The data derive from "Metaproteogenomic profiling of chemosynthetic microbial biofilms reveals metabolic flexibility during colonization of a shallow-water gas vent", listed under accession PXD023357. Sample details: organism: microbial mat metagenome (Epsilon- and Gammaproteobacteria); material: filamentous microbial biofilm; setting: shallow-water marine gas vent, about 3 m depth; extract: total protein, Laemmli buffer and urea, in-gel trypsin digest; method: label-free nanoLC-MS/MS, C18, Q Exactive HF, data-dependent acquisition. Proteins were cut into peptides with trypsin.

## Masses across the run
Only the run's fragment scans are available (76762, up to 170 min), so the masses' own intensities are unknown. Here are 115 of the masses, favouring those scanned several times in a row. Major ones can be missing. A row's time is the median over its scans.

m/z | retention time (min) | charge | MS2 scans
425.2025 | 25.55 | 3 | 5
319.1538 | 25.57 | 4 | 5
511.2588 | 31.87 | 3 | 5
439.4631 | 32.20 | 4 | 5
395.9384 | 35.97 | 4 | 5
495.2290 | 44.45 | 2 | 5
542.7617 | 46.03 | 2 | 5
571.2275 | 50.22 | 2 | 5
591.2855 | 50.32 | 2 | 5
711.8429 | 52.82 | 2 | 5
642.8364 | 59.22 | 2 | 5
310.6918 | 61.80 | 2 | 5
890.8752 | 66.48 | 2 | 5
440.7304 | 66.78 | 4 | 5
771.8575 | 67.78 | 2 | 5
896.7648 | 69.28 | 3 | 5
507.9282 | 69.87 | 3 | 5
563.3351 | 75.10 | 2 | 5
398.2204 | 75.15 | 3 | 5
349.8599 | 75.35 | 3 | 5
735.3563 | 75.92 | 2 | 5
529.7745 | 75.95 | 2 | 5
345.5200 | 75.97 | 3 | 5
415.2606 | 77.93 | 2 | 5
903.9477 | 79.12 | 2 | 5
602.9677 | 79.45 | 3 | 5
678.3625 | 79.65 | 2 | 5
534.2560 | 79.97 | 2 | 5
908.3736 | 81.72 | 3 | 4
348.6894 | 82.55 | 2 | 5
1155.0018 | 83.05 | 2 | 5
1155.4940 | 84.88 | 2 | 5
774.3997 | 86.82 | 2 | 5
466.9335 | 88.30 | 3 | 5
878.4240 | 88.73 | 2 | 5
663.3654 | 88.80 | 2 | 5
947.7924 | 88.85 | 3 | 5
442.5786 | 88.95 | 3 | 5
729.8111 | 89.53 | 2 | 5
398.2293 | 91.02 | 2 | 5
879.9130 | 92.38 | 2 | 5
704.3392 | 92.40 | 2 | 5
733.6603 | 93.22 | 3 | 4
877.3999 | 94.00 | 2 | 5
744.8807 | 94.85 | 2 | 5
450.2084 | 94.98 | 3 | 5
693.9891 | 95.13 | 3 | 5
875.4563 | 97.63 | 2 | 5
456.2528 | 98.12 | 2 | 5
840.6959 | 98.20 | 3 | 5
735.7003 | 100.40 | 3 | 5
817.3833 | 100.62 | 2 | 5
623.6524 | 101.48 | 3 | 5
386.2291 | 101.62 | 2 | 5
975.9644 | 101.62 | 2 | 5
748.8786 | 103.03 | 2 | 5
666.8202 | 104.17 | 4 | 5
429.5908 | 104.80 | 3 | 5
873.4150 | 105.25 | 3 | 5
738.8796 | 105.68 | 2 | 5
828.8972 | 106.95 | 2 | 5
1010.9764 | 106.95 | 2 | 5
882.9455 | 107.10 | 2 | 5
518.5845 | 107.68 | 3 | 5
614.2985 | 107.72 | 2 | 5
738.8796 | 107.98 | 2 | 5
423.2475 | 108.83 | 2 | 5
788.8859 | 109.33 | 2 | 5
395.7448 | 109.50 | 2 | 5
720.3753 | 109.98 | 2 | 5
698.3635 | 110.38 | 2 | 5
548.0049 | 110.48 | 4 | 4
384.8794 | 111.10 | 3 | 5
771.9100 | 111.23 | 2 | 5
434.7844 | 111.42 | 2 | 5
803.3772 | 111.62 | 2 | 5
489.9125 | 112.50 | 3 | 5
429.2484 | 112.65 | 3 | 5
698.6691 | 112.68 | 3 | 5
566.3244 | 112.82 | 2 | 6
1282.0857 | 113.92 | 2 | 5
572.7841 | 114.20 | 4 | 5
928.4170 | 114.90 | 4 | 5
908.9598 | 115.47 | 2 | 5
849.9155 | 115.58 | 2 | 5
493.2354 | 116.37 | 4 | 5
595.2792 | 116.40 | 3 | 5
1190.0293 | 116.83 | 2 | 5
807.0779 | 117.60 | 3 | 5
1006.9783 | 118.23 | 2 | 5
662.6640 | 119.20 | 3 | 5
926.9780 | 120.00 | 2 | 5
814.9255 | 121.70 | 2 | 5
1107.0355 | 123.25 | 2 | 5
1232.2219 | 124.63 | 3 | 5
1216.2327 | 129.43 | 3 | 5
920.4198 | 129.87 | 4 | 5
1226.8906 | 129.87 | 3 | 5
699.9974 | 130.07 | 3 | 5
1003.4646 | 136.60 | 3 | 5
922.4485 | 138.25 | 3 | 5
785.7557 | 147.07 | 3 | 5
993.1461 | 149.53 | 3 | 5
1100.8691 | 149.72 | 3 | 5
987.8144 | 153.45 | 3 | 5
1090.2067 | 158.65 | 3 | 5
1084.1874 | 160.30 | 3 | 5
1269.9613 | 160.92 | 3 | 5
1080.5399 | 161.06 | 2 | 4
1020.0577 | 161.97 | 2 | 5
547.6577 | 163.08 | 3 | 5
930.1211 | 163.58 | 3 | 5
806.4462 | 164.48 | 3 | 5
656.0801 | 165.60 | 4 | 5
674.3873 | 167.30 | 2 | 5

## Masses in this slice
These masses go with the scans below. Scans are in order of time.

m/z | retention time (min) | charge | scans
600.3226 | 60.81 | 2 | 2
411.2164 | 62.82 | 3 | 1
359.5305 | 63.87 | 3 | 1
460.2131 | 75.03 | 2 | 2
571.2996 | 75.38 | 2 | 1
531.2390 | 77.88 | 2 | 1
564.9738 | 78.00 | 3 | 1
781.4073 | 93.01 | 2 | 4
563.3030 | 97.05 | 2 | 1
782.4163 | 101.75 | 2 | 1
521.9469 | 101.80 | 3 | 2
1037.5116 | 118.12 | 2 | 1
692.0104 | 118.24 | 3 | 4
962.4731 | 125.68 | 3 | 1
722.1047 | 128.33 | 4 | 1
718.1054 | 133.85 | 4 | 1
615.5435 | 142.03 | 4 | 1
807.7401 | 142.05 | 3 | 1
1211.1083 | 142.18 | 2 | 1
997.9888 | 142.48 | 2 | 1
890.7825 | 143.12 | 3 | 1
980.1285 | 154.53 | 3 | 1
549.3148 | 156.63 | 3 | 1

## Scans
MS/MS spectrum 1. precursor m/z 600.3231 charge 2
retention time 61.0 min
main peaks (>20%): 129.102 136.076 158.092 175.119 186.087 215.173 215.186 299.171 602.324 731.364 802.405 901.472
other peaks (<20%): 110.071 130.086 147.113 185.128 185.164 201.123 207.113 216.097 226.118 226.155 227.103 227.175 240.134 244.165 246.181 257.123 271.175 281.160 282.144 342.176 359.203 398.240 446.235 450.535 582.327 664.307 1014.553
Annotation:
802.405  y8
901.472  y9
299.171  b3
602.324  y6
186.087  b2
158.092  a2
731.364  y7
175.119  y1
1014.553  y10
359.203  y3
185.128  AL internal
446.235  y4
342.176  y3-NH3
271.175  a3
281.160  b3-H2O
398.240  b4
282.144  b3-NH3
Match: NALVAEGVSPSR
Confidence: near certain, 99%
Other contenders: none found

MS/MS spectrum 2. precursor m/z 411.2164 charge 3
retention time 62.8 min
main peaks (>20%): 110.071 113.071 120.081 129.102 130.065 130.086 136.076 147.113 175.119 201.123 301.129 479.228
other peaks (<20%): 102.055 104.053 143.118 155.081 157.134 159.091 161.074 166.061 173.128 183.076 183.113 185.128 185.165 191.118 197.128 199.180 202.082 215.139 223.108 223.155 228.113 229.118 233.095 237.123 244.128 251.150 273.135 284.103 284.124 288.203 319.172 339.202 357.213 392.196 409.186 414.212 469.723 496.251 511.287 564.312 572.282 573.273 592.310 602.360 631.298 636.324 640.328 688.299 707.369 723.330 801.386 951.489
Annotation:
129.102  y1-H2O
479.228  y5
147.113  y1
130.086  y1-NH3
392.196  y4
640.328  b6
104.053  M immonium
102.055  E immonium
592.310  y6
244.128  b2
357.213  b3
511.287  b5
339.202  b3-H2O
Match: DKLPGEISGGMK
Confidence: near certain, 99%
Other contenders: none found

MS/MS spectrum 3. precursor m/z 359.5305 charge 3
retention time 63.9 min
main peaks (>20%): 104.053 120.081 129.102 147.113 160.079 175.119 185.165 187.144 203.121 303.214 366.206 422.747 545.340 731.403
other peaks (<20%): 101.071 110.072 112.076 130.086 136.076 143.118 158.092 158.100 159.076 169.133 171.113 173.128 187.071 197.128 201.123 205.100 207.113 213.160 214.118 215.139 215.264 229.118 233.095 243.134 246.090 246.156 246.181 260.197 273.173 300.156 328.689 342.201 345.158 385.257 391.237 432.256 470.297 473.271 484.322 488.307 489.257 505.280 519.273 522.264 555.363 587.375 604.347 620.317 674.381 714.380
Annotation:
731.403  y6
104.053  M immonium
175.119  y1
366.206  y6++
545.340  y4
303.214  y2
422.747  y7++
432.256  y3
205.100  a2
674.381  y5
328.689  y5-H2O++
273.173  y4++
158.092  y1-NH3
300.156  LGE internal
473.271  y8++
233.095  b2
714.380  y6-NH3
Match: MTLGEIEKR
Confidence: near certain, 99%
Other contenders: none found

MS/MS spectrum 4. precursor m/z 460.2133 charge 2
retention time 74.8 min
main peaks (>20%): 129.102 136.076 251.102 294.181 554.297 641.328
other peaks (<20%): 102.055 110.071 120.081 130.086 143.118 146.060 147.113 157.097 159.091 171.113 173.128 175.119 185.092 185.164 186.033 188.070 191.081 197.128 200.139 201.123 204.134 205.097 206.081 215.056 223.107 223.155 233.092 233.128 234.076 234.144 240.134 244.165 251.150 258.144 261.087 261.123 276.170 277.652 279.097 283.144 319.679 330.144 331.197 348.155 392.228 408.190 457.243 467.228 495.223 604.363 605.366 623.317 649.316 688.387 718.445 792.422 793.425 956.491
Annotation:
251.102  a2
136.076  Y immonium
294.181  y2
129.102  y1-H2O
641.328  y5
554.297  y4
147.113  y1
120.081  F immonium
348.155  YSP internal
261.123  PY internal
457.243  y3
130.086  y1-NH3
279.097  b2
330.144  YSP-H2O internal
233.128  PY-CO internal
185.092  SP internal
157.097  SP-CO internal
623.317  y5-H2O
276.170  y2-H2O
408.190  PYF internal
495.223  SPYF internal
277.652  y4++
261.087  b2-H2O
Match: DYSPYFK
Confidence: very likely, 85%
Other contenders: none of these [long shot, 15%]

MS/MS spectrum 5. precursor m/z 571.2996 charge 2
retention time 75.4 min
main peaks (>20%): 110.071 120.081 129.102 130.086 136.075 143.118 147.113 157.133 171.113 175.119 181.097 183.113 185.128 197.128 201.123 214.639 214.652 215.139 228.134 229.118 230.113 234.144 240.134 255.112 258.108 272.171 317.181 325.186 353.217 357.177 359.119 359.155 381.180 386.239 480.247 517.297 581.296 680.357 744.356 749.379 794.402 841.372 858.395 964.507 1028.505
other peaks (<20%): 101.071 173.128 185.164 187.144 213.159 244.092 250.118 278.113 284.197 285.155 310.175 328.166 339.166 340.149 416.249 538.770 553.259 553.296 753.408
Annotation:
858.395  y7
136.075  Y immonium
129.102  y1-H2O
581.296  y5
794.402  y7-CH4SO
744.356  y6
381.180  y3
143.118  a2
147.113  y1
171.113  b2
517.297  y5-CH4SO
130.086  y1-NH3
1028.505  y9
480.247  y4
317.181  y3-CH4SO
680.357  y6-CH4SO
841.372  y7-NH3
964.507  y9-CH4SO
234.144  y2
416.249  y4-CH4SO
285.155  GIN internal
284.197  b3
Match: LGINYTVM[Oxidation]SK
Confidence: near certain, 99%
Other contenders: none found

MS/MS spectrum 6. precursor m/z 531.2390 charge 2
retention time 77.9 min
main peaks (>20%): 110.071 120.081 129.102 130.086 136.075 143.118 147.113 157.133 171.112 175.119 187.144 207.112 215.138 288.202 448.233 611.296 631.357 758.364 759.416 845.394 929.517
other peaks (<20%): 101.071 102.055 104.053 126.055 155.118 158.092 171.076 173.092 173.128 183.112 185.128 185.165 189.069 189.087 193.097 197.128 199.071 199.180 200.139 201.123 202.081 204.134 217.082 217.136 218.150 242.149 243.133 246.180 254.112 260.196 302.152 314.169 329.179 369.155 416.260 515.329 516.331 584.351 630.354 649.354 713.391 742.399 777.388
Annotation:
120.081  F immonium
611.296  y4
175.119  y1
136.075  Y immonium
448.233  y3
845.394  y6
288.202  y2
758.364  y5
102.055  a1
158.092  y1-NH3
199.071  b2-H2O
217.082  b2
189.087  a2
Match: ESSFYC[Carbamidomethyl]IR
Confidence: very likely, 95%
Other contenders: none found

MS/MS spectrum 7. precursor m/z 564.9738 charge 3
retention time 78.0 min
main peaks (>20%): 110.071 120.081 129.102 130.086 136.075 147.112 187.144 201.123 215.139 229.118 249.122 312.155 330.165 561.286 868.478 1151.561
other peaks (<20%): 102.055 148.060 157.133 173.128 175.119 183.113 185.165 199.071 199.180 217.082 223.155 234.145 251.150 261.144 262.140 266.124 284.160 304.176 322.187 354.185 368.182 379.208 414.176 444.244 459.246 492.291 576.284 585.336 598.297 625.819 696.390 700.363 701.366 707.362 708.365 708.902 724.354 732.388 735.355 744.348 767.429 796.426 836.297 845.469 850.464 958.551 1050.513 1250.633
Annotation:
120.081  F immonium
129.102  y1-H2O
147.112  y1
110.071  H immonium
249.122  a2
130.086  y1-NH3
845.469  y7
735.355  b6
732.388  y6
262.140  y2
368.182  b6++
322.187  HLA internal
598.297  b5
414.176  b3
958.551  y8
459.246  HLAH internal
708.902  y12++
707.362  a6
102.055  E immonium
Match: FEHLAHIINKVEDK
Confidence: near certain, 99%
Other contenders: none found

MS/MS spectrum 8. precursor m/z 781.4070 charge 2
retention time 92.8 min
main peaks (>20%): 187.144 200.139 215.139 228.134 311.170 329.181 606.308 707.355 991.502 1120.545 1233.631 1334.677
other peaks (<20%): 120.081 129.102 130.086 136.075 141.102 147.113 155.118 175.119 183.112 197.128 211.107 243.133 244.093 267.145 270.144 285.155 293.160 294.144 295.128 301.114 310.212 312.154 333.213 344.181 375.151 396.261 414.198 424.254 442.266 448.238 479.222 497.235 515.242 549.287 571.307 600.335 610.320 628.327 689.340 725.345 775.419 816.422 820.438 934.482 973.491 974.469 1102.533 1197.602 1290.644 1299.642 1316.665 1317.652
Annotation:
200.139  a2
1120.545  y11
311.170  b3-H2O
991.502  y10
1334.677  y13
228.134  b2
707.355  y7
1233.631  y12
187.144  IT-CO internal
329.181  b3
215.139  IT internal
424.254  b4-H2O
1102.533  y11-H2O
820.438  y8
934.482  y9
147.113  y1
211.107  b2-NH3
129.102  y1-H2O
344.181  TIE internal
1316.665  y13-H2O
628.327  b6
414.198  IEGN internal
973.491  y10-H2O
1317.652  y13-NH3
312.154  b3-NH3
243.133  IE internal
197.128  IT-H2O internal
689.340  y7-H2O
301.114  EGN internal
130.086  y1-NH3
610.320  b6-H2O
571.307  b5
725.345  b7-NH3
285.155  GNI internal
442.266  b4
974.469  y10-NH3
600.335  a6
Match: NITIEGNISGTDSIK
Confidence: near certain, 99%
Other contenders: none found

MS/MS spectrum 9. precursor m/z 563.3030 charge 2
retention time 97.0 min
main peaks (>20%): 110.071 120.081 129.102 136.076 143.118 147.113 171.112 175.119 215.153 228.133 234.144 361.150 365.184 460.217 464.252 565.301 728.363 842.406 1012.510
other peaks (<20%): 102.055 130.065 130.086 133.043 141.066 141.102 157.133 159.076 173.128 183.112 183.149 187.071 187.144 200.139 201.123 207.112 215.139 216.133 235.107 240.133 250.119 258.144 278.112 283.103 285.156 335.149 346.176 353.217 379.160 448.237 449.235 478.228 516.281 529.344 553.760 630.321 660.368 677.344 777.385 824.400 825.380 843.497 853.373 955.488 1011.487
Relative to scan 5, this peptide measures about 15.99 Da lighter. Recurring here: that scan's b2, y1 and y2. Shifted by that mass: scan 5's y3 to 365.184, y4 to 464.252, y5 to 565.301, y6 to 728.363, y7 to 842.406.
Annotation:
842.406  y7
365.184  y3
565.301  y5
1012.510  y9
234.144  y2
728.363  y6
136.076  Y immonium
143.118  a2
129.102  y1-H2O
464.252  y4
147.113  y1
171.112  b2
361.150  NYT-H2O internal
228.133  IN internal
825.380  y7-NH3
201.123  TV internal
130.086  y1-NH3
278.112  NY internal
173.128  TV-CO internal
955.488  y8
183.112  TV-H2O internal
285.156  GIN internal
824.400  y7-H2O
379.160  NYT internal
250.119  NY-CO internal
216.133  y2-H2O
478.228  NYTV internal
200.139  IN-CO internal
Match: LGINYTVMSK
Confidence: near certain, 99%
Other contenders: none found

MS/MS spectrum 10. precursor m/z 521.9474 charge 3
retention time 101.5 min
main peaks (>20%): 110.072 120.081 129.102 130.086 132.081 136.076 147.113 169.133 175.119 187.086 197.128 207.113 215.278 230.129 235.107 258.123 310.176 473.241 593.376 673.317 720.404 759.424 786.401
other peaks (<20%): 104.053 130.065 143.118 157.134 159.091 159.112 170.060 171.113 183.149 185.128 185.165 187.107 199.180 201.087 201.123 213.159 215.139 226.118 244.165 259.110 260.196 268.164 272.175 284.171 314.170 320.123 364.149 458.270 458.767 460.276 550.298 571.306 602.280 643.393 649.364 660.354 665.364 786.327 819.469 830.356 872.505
Annotation:
136.076  Y immonium
129.102  y1-H2O
207.113  a2
147.113  y1
130.086  y1-NH3
759.424  y7
235.107  b2
314.170  AEL internal
660.354  y6
872.505  y8
260.196  y2
571.306  y5-H2O
460.276  y4
665.364  y12++
Match: AYVDDKLVAEAELK
Confidence: near certain, 99%
Other contenders: none found

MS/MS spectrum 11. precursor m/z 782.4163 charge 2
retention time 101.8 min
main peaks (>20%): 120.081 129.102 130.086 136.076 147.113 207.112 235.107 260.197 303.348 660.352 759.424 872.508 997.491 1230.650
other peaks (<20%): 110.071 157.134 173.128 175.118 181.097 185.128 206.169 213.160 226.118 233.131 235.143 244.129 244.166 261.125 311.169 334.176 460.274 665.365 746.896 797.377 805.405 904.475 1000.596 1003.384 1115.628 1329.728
The same neutral mass as scan 10, at another charge and at about the same time. Shared peaks include that scan's b2, y1, y2, y4, y6, y7, y8 and y12++.
Annotation:
207.112  a2
129.102  y1-H2O
235.107  b2
136.076  Y immonium
260.197  y2
759.424  y7
147.113  y1
872.508  y8
130.086  y1-NH3
660.352  y6
1230.650  y11
460.274  y4
746.896  y13++
665.365  y12++
1329.728  y12
1000.596  y9
904.475  b8
805.405  b7
1115.628  y10
213.160  LV internal
334.176  b3
244.129  DK internal
Match: AYVDDKLVAEAELK
Confidence: near certain, 99%
Other contenders: none found

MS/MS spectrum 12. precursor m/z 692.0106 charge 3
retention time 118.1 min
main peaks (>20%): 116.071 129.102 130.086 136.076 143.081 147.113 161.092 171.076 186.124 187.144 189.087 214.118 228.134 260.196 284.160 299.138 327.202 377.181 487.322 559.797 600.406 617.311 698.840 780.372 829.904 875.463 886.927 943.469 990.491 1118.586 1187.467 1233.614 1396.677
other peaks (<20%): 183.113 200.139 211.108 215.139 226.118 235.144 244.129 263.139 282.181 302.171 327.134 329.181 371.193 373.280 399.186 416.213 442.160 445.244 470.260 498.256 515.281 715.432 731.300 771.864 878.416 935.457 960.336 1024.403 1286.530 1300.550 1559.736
Annotation:
780.372  y12++
228.134  LN internal
189.087  b2
260.196  y2
161.092  a2
698.840  y11++
990.491  y8
284.160  b3-H2O
186.124  NV-CO internal
147.113  y1
136.076  Y immonium
129.102  y1-H2O
886.927  y14++
214.118  NV internal
1233.614  y10
171.076  b2-H2O
1396.677  y11
600.406  y5
829.904  y13++
1118.586  y9
943.469  y15++
130.086  y1-NH3
617.311  y10++
487.322  y4
299.138  YY-CO internal
327.202  LNV internal
559.797  y9++
187.144  y3++
875.463  y7
377.181  NVY internal
416.213  b4
515.281  b5
235.144  VY-CO internal
244.129  DK internal
200.139  LN-CO internal
373.280  y3
1559.736  y12
327.134  YY internal
715.432  y6
263.139  VY internal
771.864  y12-NH3++
442.160  YYD internal
399.186  b4-NH3
878.416  y14-NH3++
498.256  b5-NH3
329.181  TLN internal
215.139  TL internal
302.171  b3
Match: STLNVYYDKDC[Carbamidomethyl]DINIIK
Confidence: toss-up, 50%
Other contenders: STLNVYYDKDC[Carbamidomethyl]DLNIIK [toss-up, 50%]
I/L variants: identical fragment masses.

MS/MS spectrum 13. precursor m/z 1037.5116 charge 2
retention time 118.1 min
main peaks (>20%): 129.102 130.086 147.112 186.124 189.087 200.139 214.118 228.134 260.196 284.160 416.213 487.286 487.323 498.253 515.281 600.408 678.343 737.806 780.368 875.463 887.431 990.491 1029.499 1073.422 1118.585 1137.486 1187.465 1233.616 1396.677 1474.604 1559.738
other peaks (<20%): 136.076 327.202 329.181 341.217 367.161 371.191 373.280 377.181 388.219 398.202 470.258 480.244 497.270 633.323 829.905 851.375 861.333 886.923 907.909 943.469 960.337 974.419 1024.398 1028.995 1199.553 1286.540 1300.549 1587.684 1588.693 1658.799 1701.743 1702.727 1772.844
Annotation:
1559.738  y12
416.213  b4
515.281  b5
1396.677  y11
260.196  y2
228.134  LN internal
284.160  b3-H2O
147.112  y1
1233.616  y10
498.253  b5-NH3
487.323  y4
990.491  y8
600.408  y5
1118.585  y9
189.087  b2
129.102  y1-H2O
875.463  y7
1474.604  b12
780.368  y12++
737.806  b12++
487.286  a5
887.431  y14++ M+1
130.086  y1-NH3
214.118  NV internal
186.124  NV-CO internal
678.343  b6
200.139  LN-CO internal
341.217  INI internal
497.270  b5-H2O
886.923  y14++
136.076  Y immonium
398.202  b4-H2O
373.280  y3
327.202  LNV internal
1658.799  y13
907.909  b15++
943.469  y15++
851.375  b14++
829.905  y13++
1199.553  b10
1588.693  b13 M+1
377.181  NVY internal
329.181  TLN internal
388.219  a4
1028.995  p-NH3++
1772.844  y14
1587.684  b13
1701.743  b14
Match: STLNVYYDKDC[Carbamidomethyl]DINIIK
Confidence: toss-up, 50%
Other contenders: STLNVYYDKDC[Carbamidomethyl]DLNIIK [toss-up, 50%]
I/L variants: identical fragment masses.

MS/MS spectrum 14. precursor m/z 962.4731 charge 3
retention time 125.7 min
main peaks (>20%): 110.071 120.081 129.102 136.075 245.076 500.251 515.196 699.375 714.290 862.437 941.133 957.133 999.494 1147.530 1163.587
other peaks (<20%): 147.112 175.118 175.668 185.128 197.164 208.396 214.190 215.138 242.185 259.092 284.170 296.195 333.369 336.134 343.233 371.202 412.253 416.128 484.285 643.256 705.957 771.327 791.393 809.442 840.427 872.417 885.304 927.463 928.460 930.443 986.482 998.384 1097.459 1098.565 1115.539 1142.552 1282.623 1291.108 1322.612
Annotation:
129.102  y1-H2O
110.071  H immonium
862.437  y7
999.494  y8
136.075  Y immonium
941.133  p-CH4SO+++
500.251  y8++
120.081  F immonium
699.375  y6
1322.612  y24++
147.112  y1
872.417  y16++
928.460  b8
1098.565  y9
412.253  b4-H2O
215.138  IT internal
1142.552  b10
840.427  y16-CH4SO++
284.170  y2
336.134  GMF internal
343.233  b3
371.202  y3
484.285  y4
214.190  a2
242.185  b2
Match: KITSYGMFVDVGGM[Oxidation]DGLVHYSQISHK
Confidence: very likely, 90%
Other contenders: none found

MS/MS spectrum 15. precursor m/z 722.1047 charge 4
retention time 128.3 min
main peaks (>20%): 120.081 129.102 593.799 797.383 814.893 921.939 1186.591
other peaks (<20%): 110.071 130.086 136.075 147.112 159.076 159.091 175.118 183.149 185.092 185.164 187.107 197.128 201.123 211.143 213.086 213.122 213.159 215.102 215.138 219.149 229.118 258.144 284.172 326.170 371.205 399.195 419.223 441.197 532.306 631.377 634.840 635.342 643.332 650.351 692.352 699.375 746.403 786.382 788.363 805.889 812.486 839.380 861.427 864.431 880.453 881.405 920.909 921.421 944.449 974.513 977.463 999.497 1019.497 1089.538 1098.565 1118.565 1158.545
The same neutral mass as scan 14, in a different charge state, but 3 min later. A modification may sit on another residue here, which would move the fragments between the two sites. Recurring here: scan 14's y1, y2, y3, y6, y8 and y9.
Annotation:
814.893  y15++
120.081  F immonium
129.102  y1-H2O
921.939  y17++
797.383  b7
944.449  b8
136.075  Y immonium
999.497  y8
110.071  H immonium
1158.545  b10
147.112  y1
650.351  b6
864.431  y16++
1098.565  y9
786.382  y14++
699.375  y6
634.840  y11++
635.342  y11++ M+1
692.352  y12++
399.195  b7++
371.205  y3
130.086  y1-NH3
805.889  y15-H2O++
284.172  y2
880.453  b8-CH4SO
Match: KITSYGM[Oxidation]FVDVGGMDGLVHYSQISHK
Confidence: near certain, 99%
Other contenders: none found

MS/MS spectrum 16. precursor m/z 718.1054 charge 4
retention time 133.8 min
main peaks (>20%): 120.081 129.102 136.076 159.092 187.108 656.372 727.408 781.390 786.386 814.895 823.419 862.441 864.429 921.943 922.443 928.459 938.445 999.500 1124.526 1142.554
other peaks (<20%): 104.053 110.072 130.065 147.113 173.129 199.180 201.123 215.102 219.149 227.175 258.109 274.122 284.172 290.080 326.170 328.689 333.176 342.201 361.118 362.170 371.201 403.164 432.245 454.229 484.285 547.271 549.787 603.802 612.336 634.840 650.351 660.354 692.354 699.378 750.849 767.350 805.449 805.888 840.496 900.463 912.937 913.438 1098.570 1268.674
Relative to scan 15, this peptide measures about 16.00 Da lighter. The peaks in common include scan 15's y8, y9, y11++, y12++, y14++, y15++, y16++ and y17++. Moved by the same mass: that scan's b7 to 781.390, b8 to 928.459, b10 to 1142.554.
Annotation:
814.895  y15++
120.081  F immonium
781.390  b7
928.459  b8
999.500  y8
1142.554  b10
922.443  y17++ M+1
921.943  y17++
864.429  y16++
786.386  y14++
136.076  Y immonium
187.108  VD-CO internal
129.102  y1-H2O
862.441  y7
634.840  y11++
1098.570  y9
699.378  y6
650.351  b6
362.170  FVD internal
110.072  H immonium
284.172  y2
371.201  y3
215.102  VD internal
147.113  y1
805.888  y15-H2O++
692.354  y12++
913.438  y17-NH3++
173.129  IS-CO internal
104.053  M immonium
549.787  y9++
900.463  a8
201.123  IS internal
361.118  GGMD internal
912.937  y17-H2O++
484.285  y4
1268.674  y11
Match: KITSYGMFVDVGGMDGLVHYSQISHK
Confidence: near certain, 99%
Other contenders: none found

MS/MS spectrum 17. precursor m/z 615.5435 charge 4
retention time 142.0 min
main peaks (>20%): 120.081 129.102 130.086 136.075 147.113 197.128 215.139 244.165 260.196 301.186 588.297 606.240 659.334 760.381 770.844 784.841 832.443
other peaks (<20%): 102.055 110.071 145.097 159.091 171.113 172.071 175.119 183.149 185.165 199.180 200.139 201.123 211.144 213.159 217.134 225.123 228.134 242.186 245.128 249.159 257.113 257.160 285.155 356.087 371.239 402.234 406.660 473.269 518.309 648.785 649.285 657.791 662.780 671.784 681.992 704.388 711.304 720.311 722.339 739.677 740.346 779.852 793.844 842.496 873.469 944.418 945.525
Annotation:
147.113  y1
760.381  y8
129.102  y1-H2O
659.334  y7
588.297  y6
120.081  F immonium
215.139  a2
130.086  y1-NH3
244.165  y2
301.186  y3
473.269  y5
102.055  a1
873.469  y9
402.234  y4
225.123  b2-H2O
228.134  y5-H2O++
Match: ELSSSTETEINLPFITADATGPK with a calcium ion in place of two protons (+37.947 Da) (unlocalised)
Confidence: toss-up, 40%
Other contenders: none of these [toss-up, 60%]

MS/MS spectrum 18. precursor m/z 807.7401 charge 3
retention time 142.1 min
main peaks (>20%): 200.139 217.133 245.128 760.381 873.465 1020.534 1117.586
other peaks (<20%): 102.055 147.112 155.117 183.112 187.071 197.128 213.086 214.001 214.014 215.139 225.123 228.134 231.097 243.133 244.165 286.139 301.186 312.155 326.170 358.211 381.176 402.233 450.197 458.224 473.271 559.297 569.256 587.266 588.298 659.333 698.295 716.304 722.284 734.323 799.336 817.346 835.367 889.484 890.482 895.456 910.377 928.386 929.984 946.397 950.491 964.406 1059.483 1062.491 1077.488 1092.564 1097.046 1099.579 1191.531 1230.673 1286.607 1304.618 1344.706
Annotation:
1117.586  y11
760.381  y8
873.465  y9
245.128  PF internal
217.133  PF-CO internal
1020.534  y10
215.139  a2
559.297  y11++
659.333  y7
228.134  y5-H2O++
588.298  y6
286.139  y6-NH3++
473.271  y5
964.406  b9
358.211  LPF internal
402.233  y4
301.186  y3
946.397  b9-H2O
1191.531  b11
312.155  b3-H2O
243.133  b2
231.097  TE internal
225.123  b2-H2O
244.165  y2
213.086  TE-H2O internal
1344.706  y13
1099.579  y11-H2O
187.071  AD internal
1059.483  b10-H2O
458.224  TEIN internal
716.304  b7-H2O
1077.488  b10
1230.673  y12
147.112  y1
102.055  a1
587.266  b6-H2O
835.367  b8
1304.618  b12
734.323  b7
950.491  y18-H2O++
1286.607  b12-H2O
Match: ELSSSTETEINLPFITADATGPK
Confidence: near certain, 99%
Other contenders: none found

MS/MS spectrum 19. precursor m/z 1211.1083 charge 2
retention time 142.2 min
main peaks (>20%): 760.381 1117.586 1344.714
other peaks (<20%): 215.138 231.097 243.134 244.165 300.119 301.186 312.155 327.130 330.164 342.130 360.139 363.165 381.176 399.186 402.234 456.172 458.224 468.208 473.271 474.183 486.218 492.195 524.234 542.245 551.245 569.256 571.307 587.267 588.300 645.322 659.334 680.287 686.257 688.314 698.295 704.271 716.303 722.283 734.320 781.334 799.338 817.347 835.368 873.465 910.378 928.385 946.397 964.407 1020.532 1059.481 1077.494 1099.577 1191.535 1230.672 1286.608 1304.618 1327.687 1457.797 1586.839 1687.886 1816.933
The same neutral mass as scan 18, at another charge and at about the same time. The peaks in common include scan 18's y6, y7, y8, y9, y10, y11, y12 and y13.
Annotation:
1117.586  y11
1344.714  y13
760.381  y8
1457.797  y14
1230.672  y12
473.271  y5
1687.886  y16
659.334  y7
1586.839  y15
588.300  y6
873.465  y9
402.234  y4
946.397  b9-H2O
1286.608  b12-H2O
301.186  y3
964.407  b9
399.186  b4-H2O
312.155  b3-H2O
1304.618  b12
835.368  b8
716.303  b7-H2O
587.267  b6-H2O
1020.532  y10
215.138  a2
1327.687  y13-NH3
231.097  TE internal
243.134  b2
1099.577  y11-H2O
1816.933  y17
645.322  PFITAD internal
330.164  b3
486.218  b5-H2O
458.224  TEIN internal
244.165  y2
360.139  ETE internal
1077.494  b10
342.130  ETE-H2O internal
734.320  b7
1059.481  b10-H2O
1191.535  b11
Match: ELSSSTETEINLPFITADATGPK
Confidence: near certain, 99%
Other contenders: none found

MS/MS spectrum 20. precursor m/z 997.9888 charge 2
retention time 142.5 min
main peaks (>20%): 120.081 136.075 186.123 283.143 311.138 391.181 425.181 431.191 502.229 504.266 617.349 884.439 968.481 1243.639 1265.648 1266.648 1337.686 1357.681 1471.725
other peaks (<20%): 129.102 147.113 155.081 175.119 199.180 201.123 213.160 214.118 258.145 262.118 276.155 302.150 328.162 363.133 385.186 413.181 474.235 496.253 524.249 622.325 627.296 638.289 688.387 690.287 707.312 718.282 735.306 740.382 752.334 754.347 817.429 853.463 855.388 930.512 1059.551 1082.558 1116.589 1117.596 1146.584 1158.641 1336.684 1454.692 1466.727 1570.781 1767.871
Annotation:
1243.639  y11
425.181  b3
136.075  Y immonium
311.138  b2
1471.725  y13
283.143  a2
391.181  y3
504.266  y4
617.349  y5
1357.681  y12
120.081  F immonium
186.123  NV-CO internal
688.387  y6
930.512  y8
817.429  y7
276.155  y2
496.253  a4
214.118  NV internal
129.102  y1-H2O
147.113  y1
258.145  y2-H2O
735.306  b6-NH3
262.118  FN internal
524.249  b4
328.162  NVN internal
627.296  PSEIEA internal
1146.584  y10
1570.781  y14
638.289  b5
752.334  b6
1059.551  y9
622.325  y11++
1454.692  y13-NH3
Match: YFNVNNPSEIEALIDEK
Confidence: near certain, 99%
Other contenders: none found
Probable second peptide in the scan: LIPGFEAPSILTYSSQNR [z=2] - y1 175.119, y6 754.347, y7 855.388, y8 968.481, y11 1265.648, y12 1336.684

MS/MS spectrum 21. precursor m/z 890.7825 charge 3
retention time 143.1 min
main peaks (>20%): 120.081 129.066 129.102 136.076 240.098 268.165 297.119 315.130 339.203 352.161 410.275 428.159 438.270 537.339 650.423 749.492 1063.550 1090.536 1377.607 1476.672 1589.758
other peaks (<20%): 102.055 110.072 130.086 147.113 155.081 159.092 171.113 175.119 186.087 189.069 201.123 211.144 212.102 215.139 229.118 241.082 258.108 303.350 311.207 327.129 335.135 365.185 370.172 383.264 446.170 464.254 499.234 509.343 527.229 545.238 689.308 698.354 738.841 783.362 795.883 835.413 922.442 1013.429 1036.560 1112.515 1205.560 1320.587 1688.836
Annotation:
297.119  b3-H2O
438.270  PGLAV internal
537.339  PGLAVV internal
1377.607  y13
1090.536  y10
339.203  PGLA internal
1063.550  y21++
428.159  b4-H2O
1589.758  y15
1476.672  y14
315.130  b3
240.098  b2-H2O
136.076  Y immonium
268.165  PGL internal
129.102  y1-H2O
147.113  y1
1205.560  y11
258.108  b2
1688.836  y16
365.185  y3
446.170  b4
155.081  PG internal
1320.587  y12
689.308  y13++
545.238  b5
698.354  y6
464.254  y4
102.055  a1
241.082  b2-NH3
527.229  b5-H2O
738.841  y14++
171.113  GL internal
835.413  y7
383.264  LAVV internal
186.087  QG internal
130.086  y1-NH3
189.069  GM internal
110.072  H immonium
922.442  y8
Match: EQGMVPGLAVVIVGDDPASHAYVSMK
Confidence: near certain, 99%
Other contenders: none found

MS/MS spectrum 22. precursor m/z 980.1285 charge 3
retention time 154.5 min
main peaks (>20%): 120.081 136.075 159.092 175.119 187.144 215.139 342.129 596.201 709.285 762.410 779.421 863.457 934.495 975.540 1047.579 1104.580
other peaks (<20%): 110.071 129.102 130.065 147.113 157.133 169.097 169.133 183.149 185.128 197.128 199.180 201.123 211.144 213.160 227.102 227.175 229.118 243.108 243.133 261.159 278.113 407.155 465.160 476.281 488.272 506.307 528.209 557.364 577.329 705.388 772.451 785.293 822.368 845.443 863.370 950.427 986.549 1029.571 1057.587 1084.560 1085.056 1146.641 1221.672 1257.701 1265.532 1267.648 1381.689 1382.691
Annotation:
934.495  y9
159.092  W immonium
1047.579  y10
762.410  y7
863.457  y8
342.129  DEP internal
596.201  b4
709.285  b5
465.160  b3
822.368  b6
1146.641  y11
1265.532  b10
577.329  y5
528.209  PEDW internal
185.128  IA internal
1029.571  y10-H2O
950.427  b7
705.388  y6
227.102  EP internal
845.443  y8-H2O
199.180  IL-CO internal
157.133  IA-CO internal
227.175  IL internal
476.281  y4
213.160  VI internal
Match: MM[Oxidation]WMILQADEPEDWVIATGQTTSVR[Methyl]
Confidence: long shot, 30%
Other contenders: M[Oxidation]MWMILQADEPEDWVIATGQTTSVR[Methyl] [long shot, 20%]; MMW[Oxidation]MILQADEPEDWVIATGQTTSVR[Methyl] [long shot, 5%]; none of these [toss-up, 45%]
The doubt is over which residue is modified.

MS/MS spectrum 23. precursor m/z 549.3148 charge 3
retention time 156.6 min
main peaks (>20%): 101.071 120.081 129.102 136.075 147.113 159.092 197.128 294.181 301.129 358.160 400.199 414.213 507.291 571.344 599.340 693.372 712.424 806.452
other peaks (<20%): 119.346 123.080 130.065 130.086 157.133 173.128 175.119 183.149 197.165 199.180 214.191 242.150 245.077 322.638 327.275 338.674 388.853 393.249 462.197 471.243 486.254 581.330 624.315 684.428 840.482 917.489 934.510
Annotation:
599.340  b5
120.081  F immonium
693.372  y5
159.092  W immonium
129.102  y1-H2O
712.424  b6
806.452  y6
301.129  WN internal
571.344  a5
294.181  y2
507.291  y4
101.071  Q immonium
358.160  IDE internal
147.113  y1
400.199  WNV internal
414.213  LWN internal
197.128  y3++
917.489  y7-NH3
130.086  y1-NH3
486.254  b4
245.077  DE internal
684.428  a6
581.330  b5-H2O
471.243  IDEL internal
393.249  y3
840.482  b7
214.191  a2
242.150  LQ internal
338.674  y5-NH3++
934.510  y7
Match: KIDELLQLWNVFK
Confidence: toss-up, 50%
Other contenders: KIDELLQIWNVFK [toss-up, 50%]
I/L variants: identical fragment masses.

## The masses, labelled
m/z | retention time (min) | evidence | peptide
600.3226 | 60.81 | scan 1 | NALVAEGVSPSR
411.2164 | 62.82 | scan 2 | DKLPGEISGGMK
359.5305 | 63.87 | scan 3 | MTLGEIEKR
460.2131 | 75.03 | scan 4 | DYSPYFK
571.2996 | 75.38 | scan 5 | LGINYTVM[Oxidation]SK
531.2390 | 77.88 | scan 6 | ESSFYC[Carbamidomethyl]IR
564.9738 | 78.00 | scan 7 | FEHLAHIINKVEDK
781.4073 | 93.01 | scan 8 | NITIEGNISGTDSIK
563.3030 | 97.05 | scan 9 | LGINYTVMSK
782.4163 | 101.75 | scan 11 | AYVDDKLVAEAELK
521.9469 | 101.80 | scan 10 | AYVDDKLVAEAELK
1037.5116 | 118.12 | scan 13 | STLNVYYDKDC[Carbamidomethyl]DINIIK (I or L uncertain)
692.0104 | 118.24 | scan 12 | STLNVYYDKDC[Carbamidomethyl]DINIIK (I or L uncertain)
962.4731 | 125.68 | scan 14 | KITSYGMFVDVGGM[Oxidation]DGLVHYSQISHK
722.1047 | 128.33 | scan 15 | KITSYGM[Oxidation]FVDVGGMDGLVHYSQISHK
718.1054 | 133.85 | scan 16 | KITSYGMFVDVGGMDGLVHYSQISHK
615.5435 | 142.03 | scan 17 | ELSSSTETEINLPFITADATGPK, carrying a calcium ion in place of two protons (+37.947 Da) at an undetermined site (only a guess)
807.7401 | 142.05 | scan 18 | ELSSSTETEINLPFITADATGPK
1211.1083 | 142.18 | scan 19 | ELSSSTETEINLPFITADATGPK
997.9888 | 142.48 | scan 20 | YFNVNNPSEIEALIDEK
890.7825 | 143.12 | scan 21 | EQGMVPGLAVVIVGDDPASHAYVSMK
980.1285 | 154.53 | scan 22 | MM[Oxidation]WMILQADEPEDWVIATGQTTSVR[Methyl] (only a guess)
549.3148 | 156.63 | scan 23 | KIDELLQLWNVFK (I or L uncertain)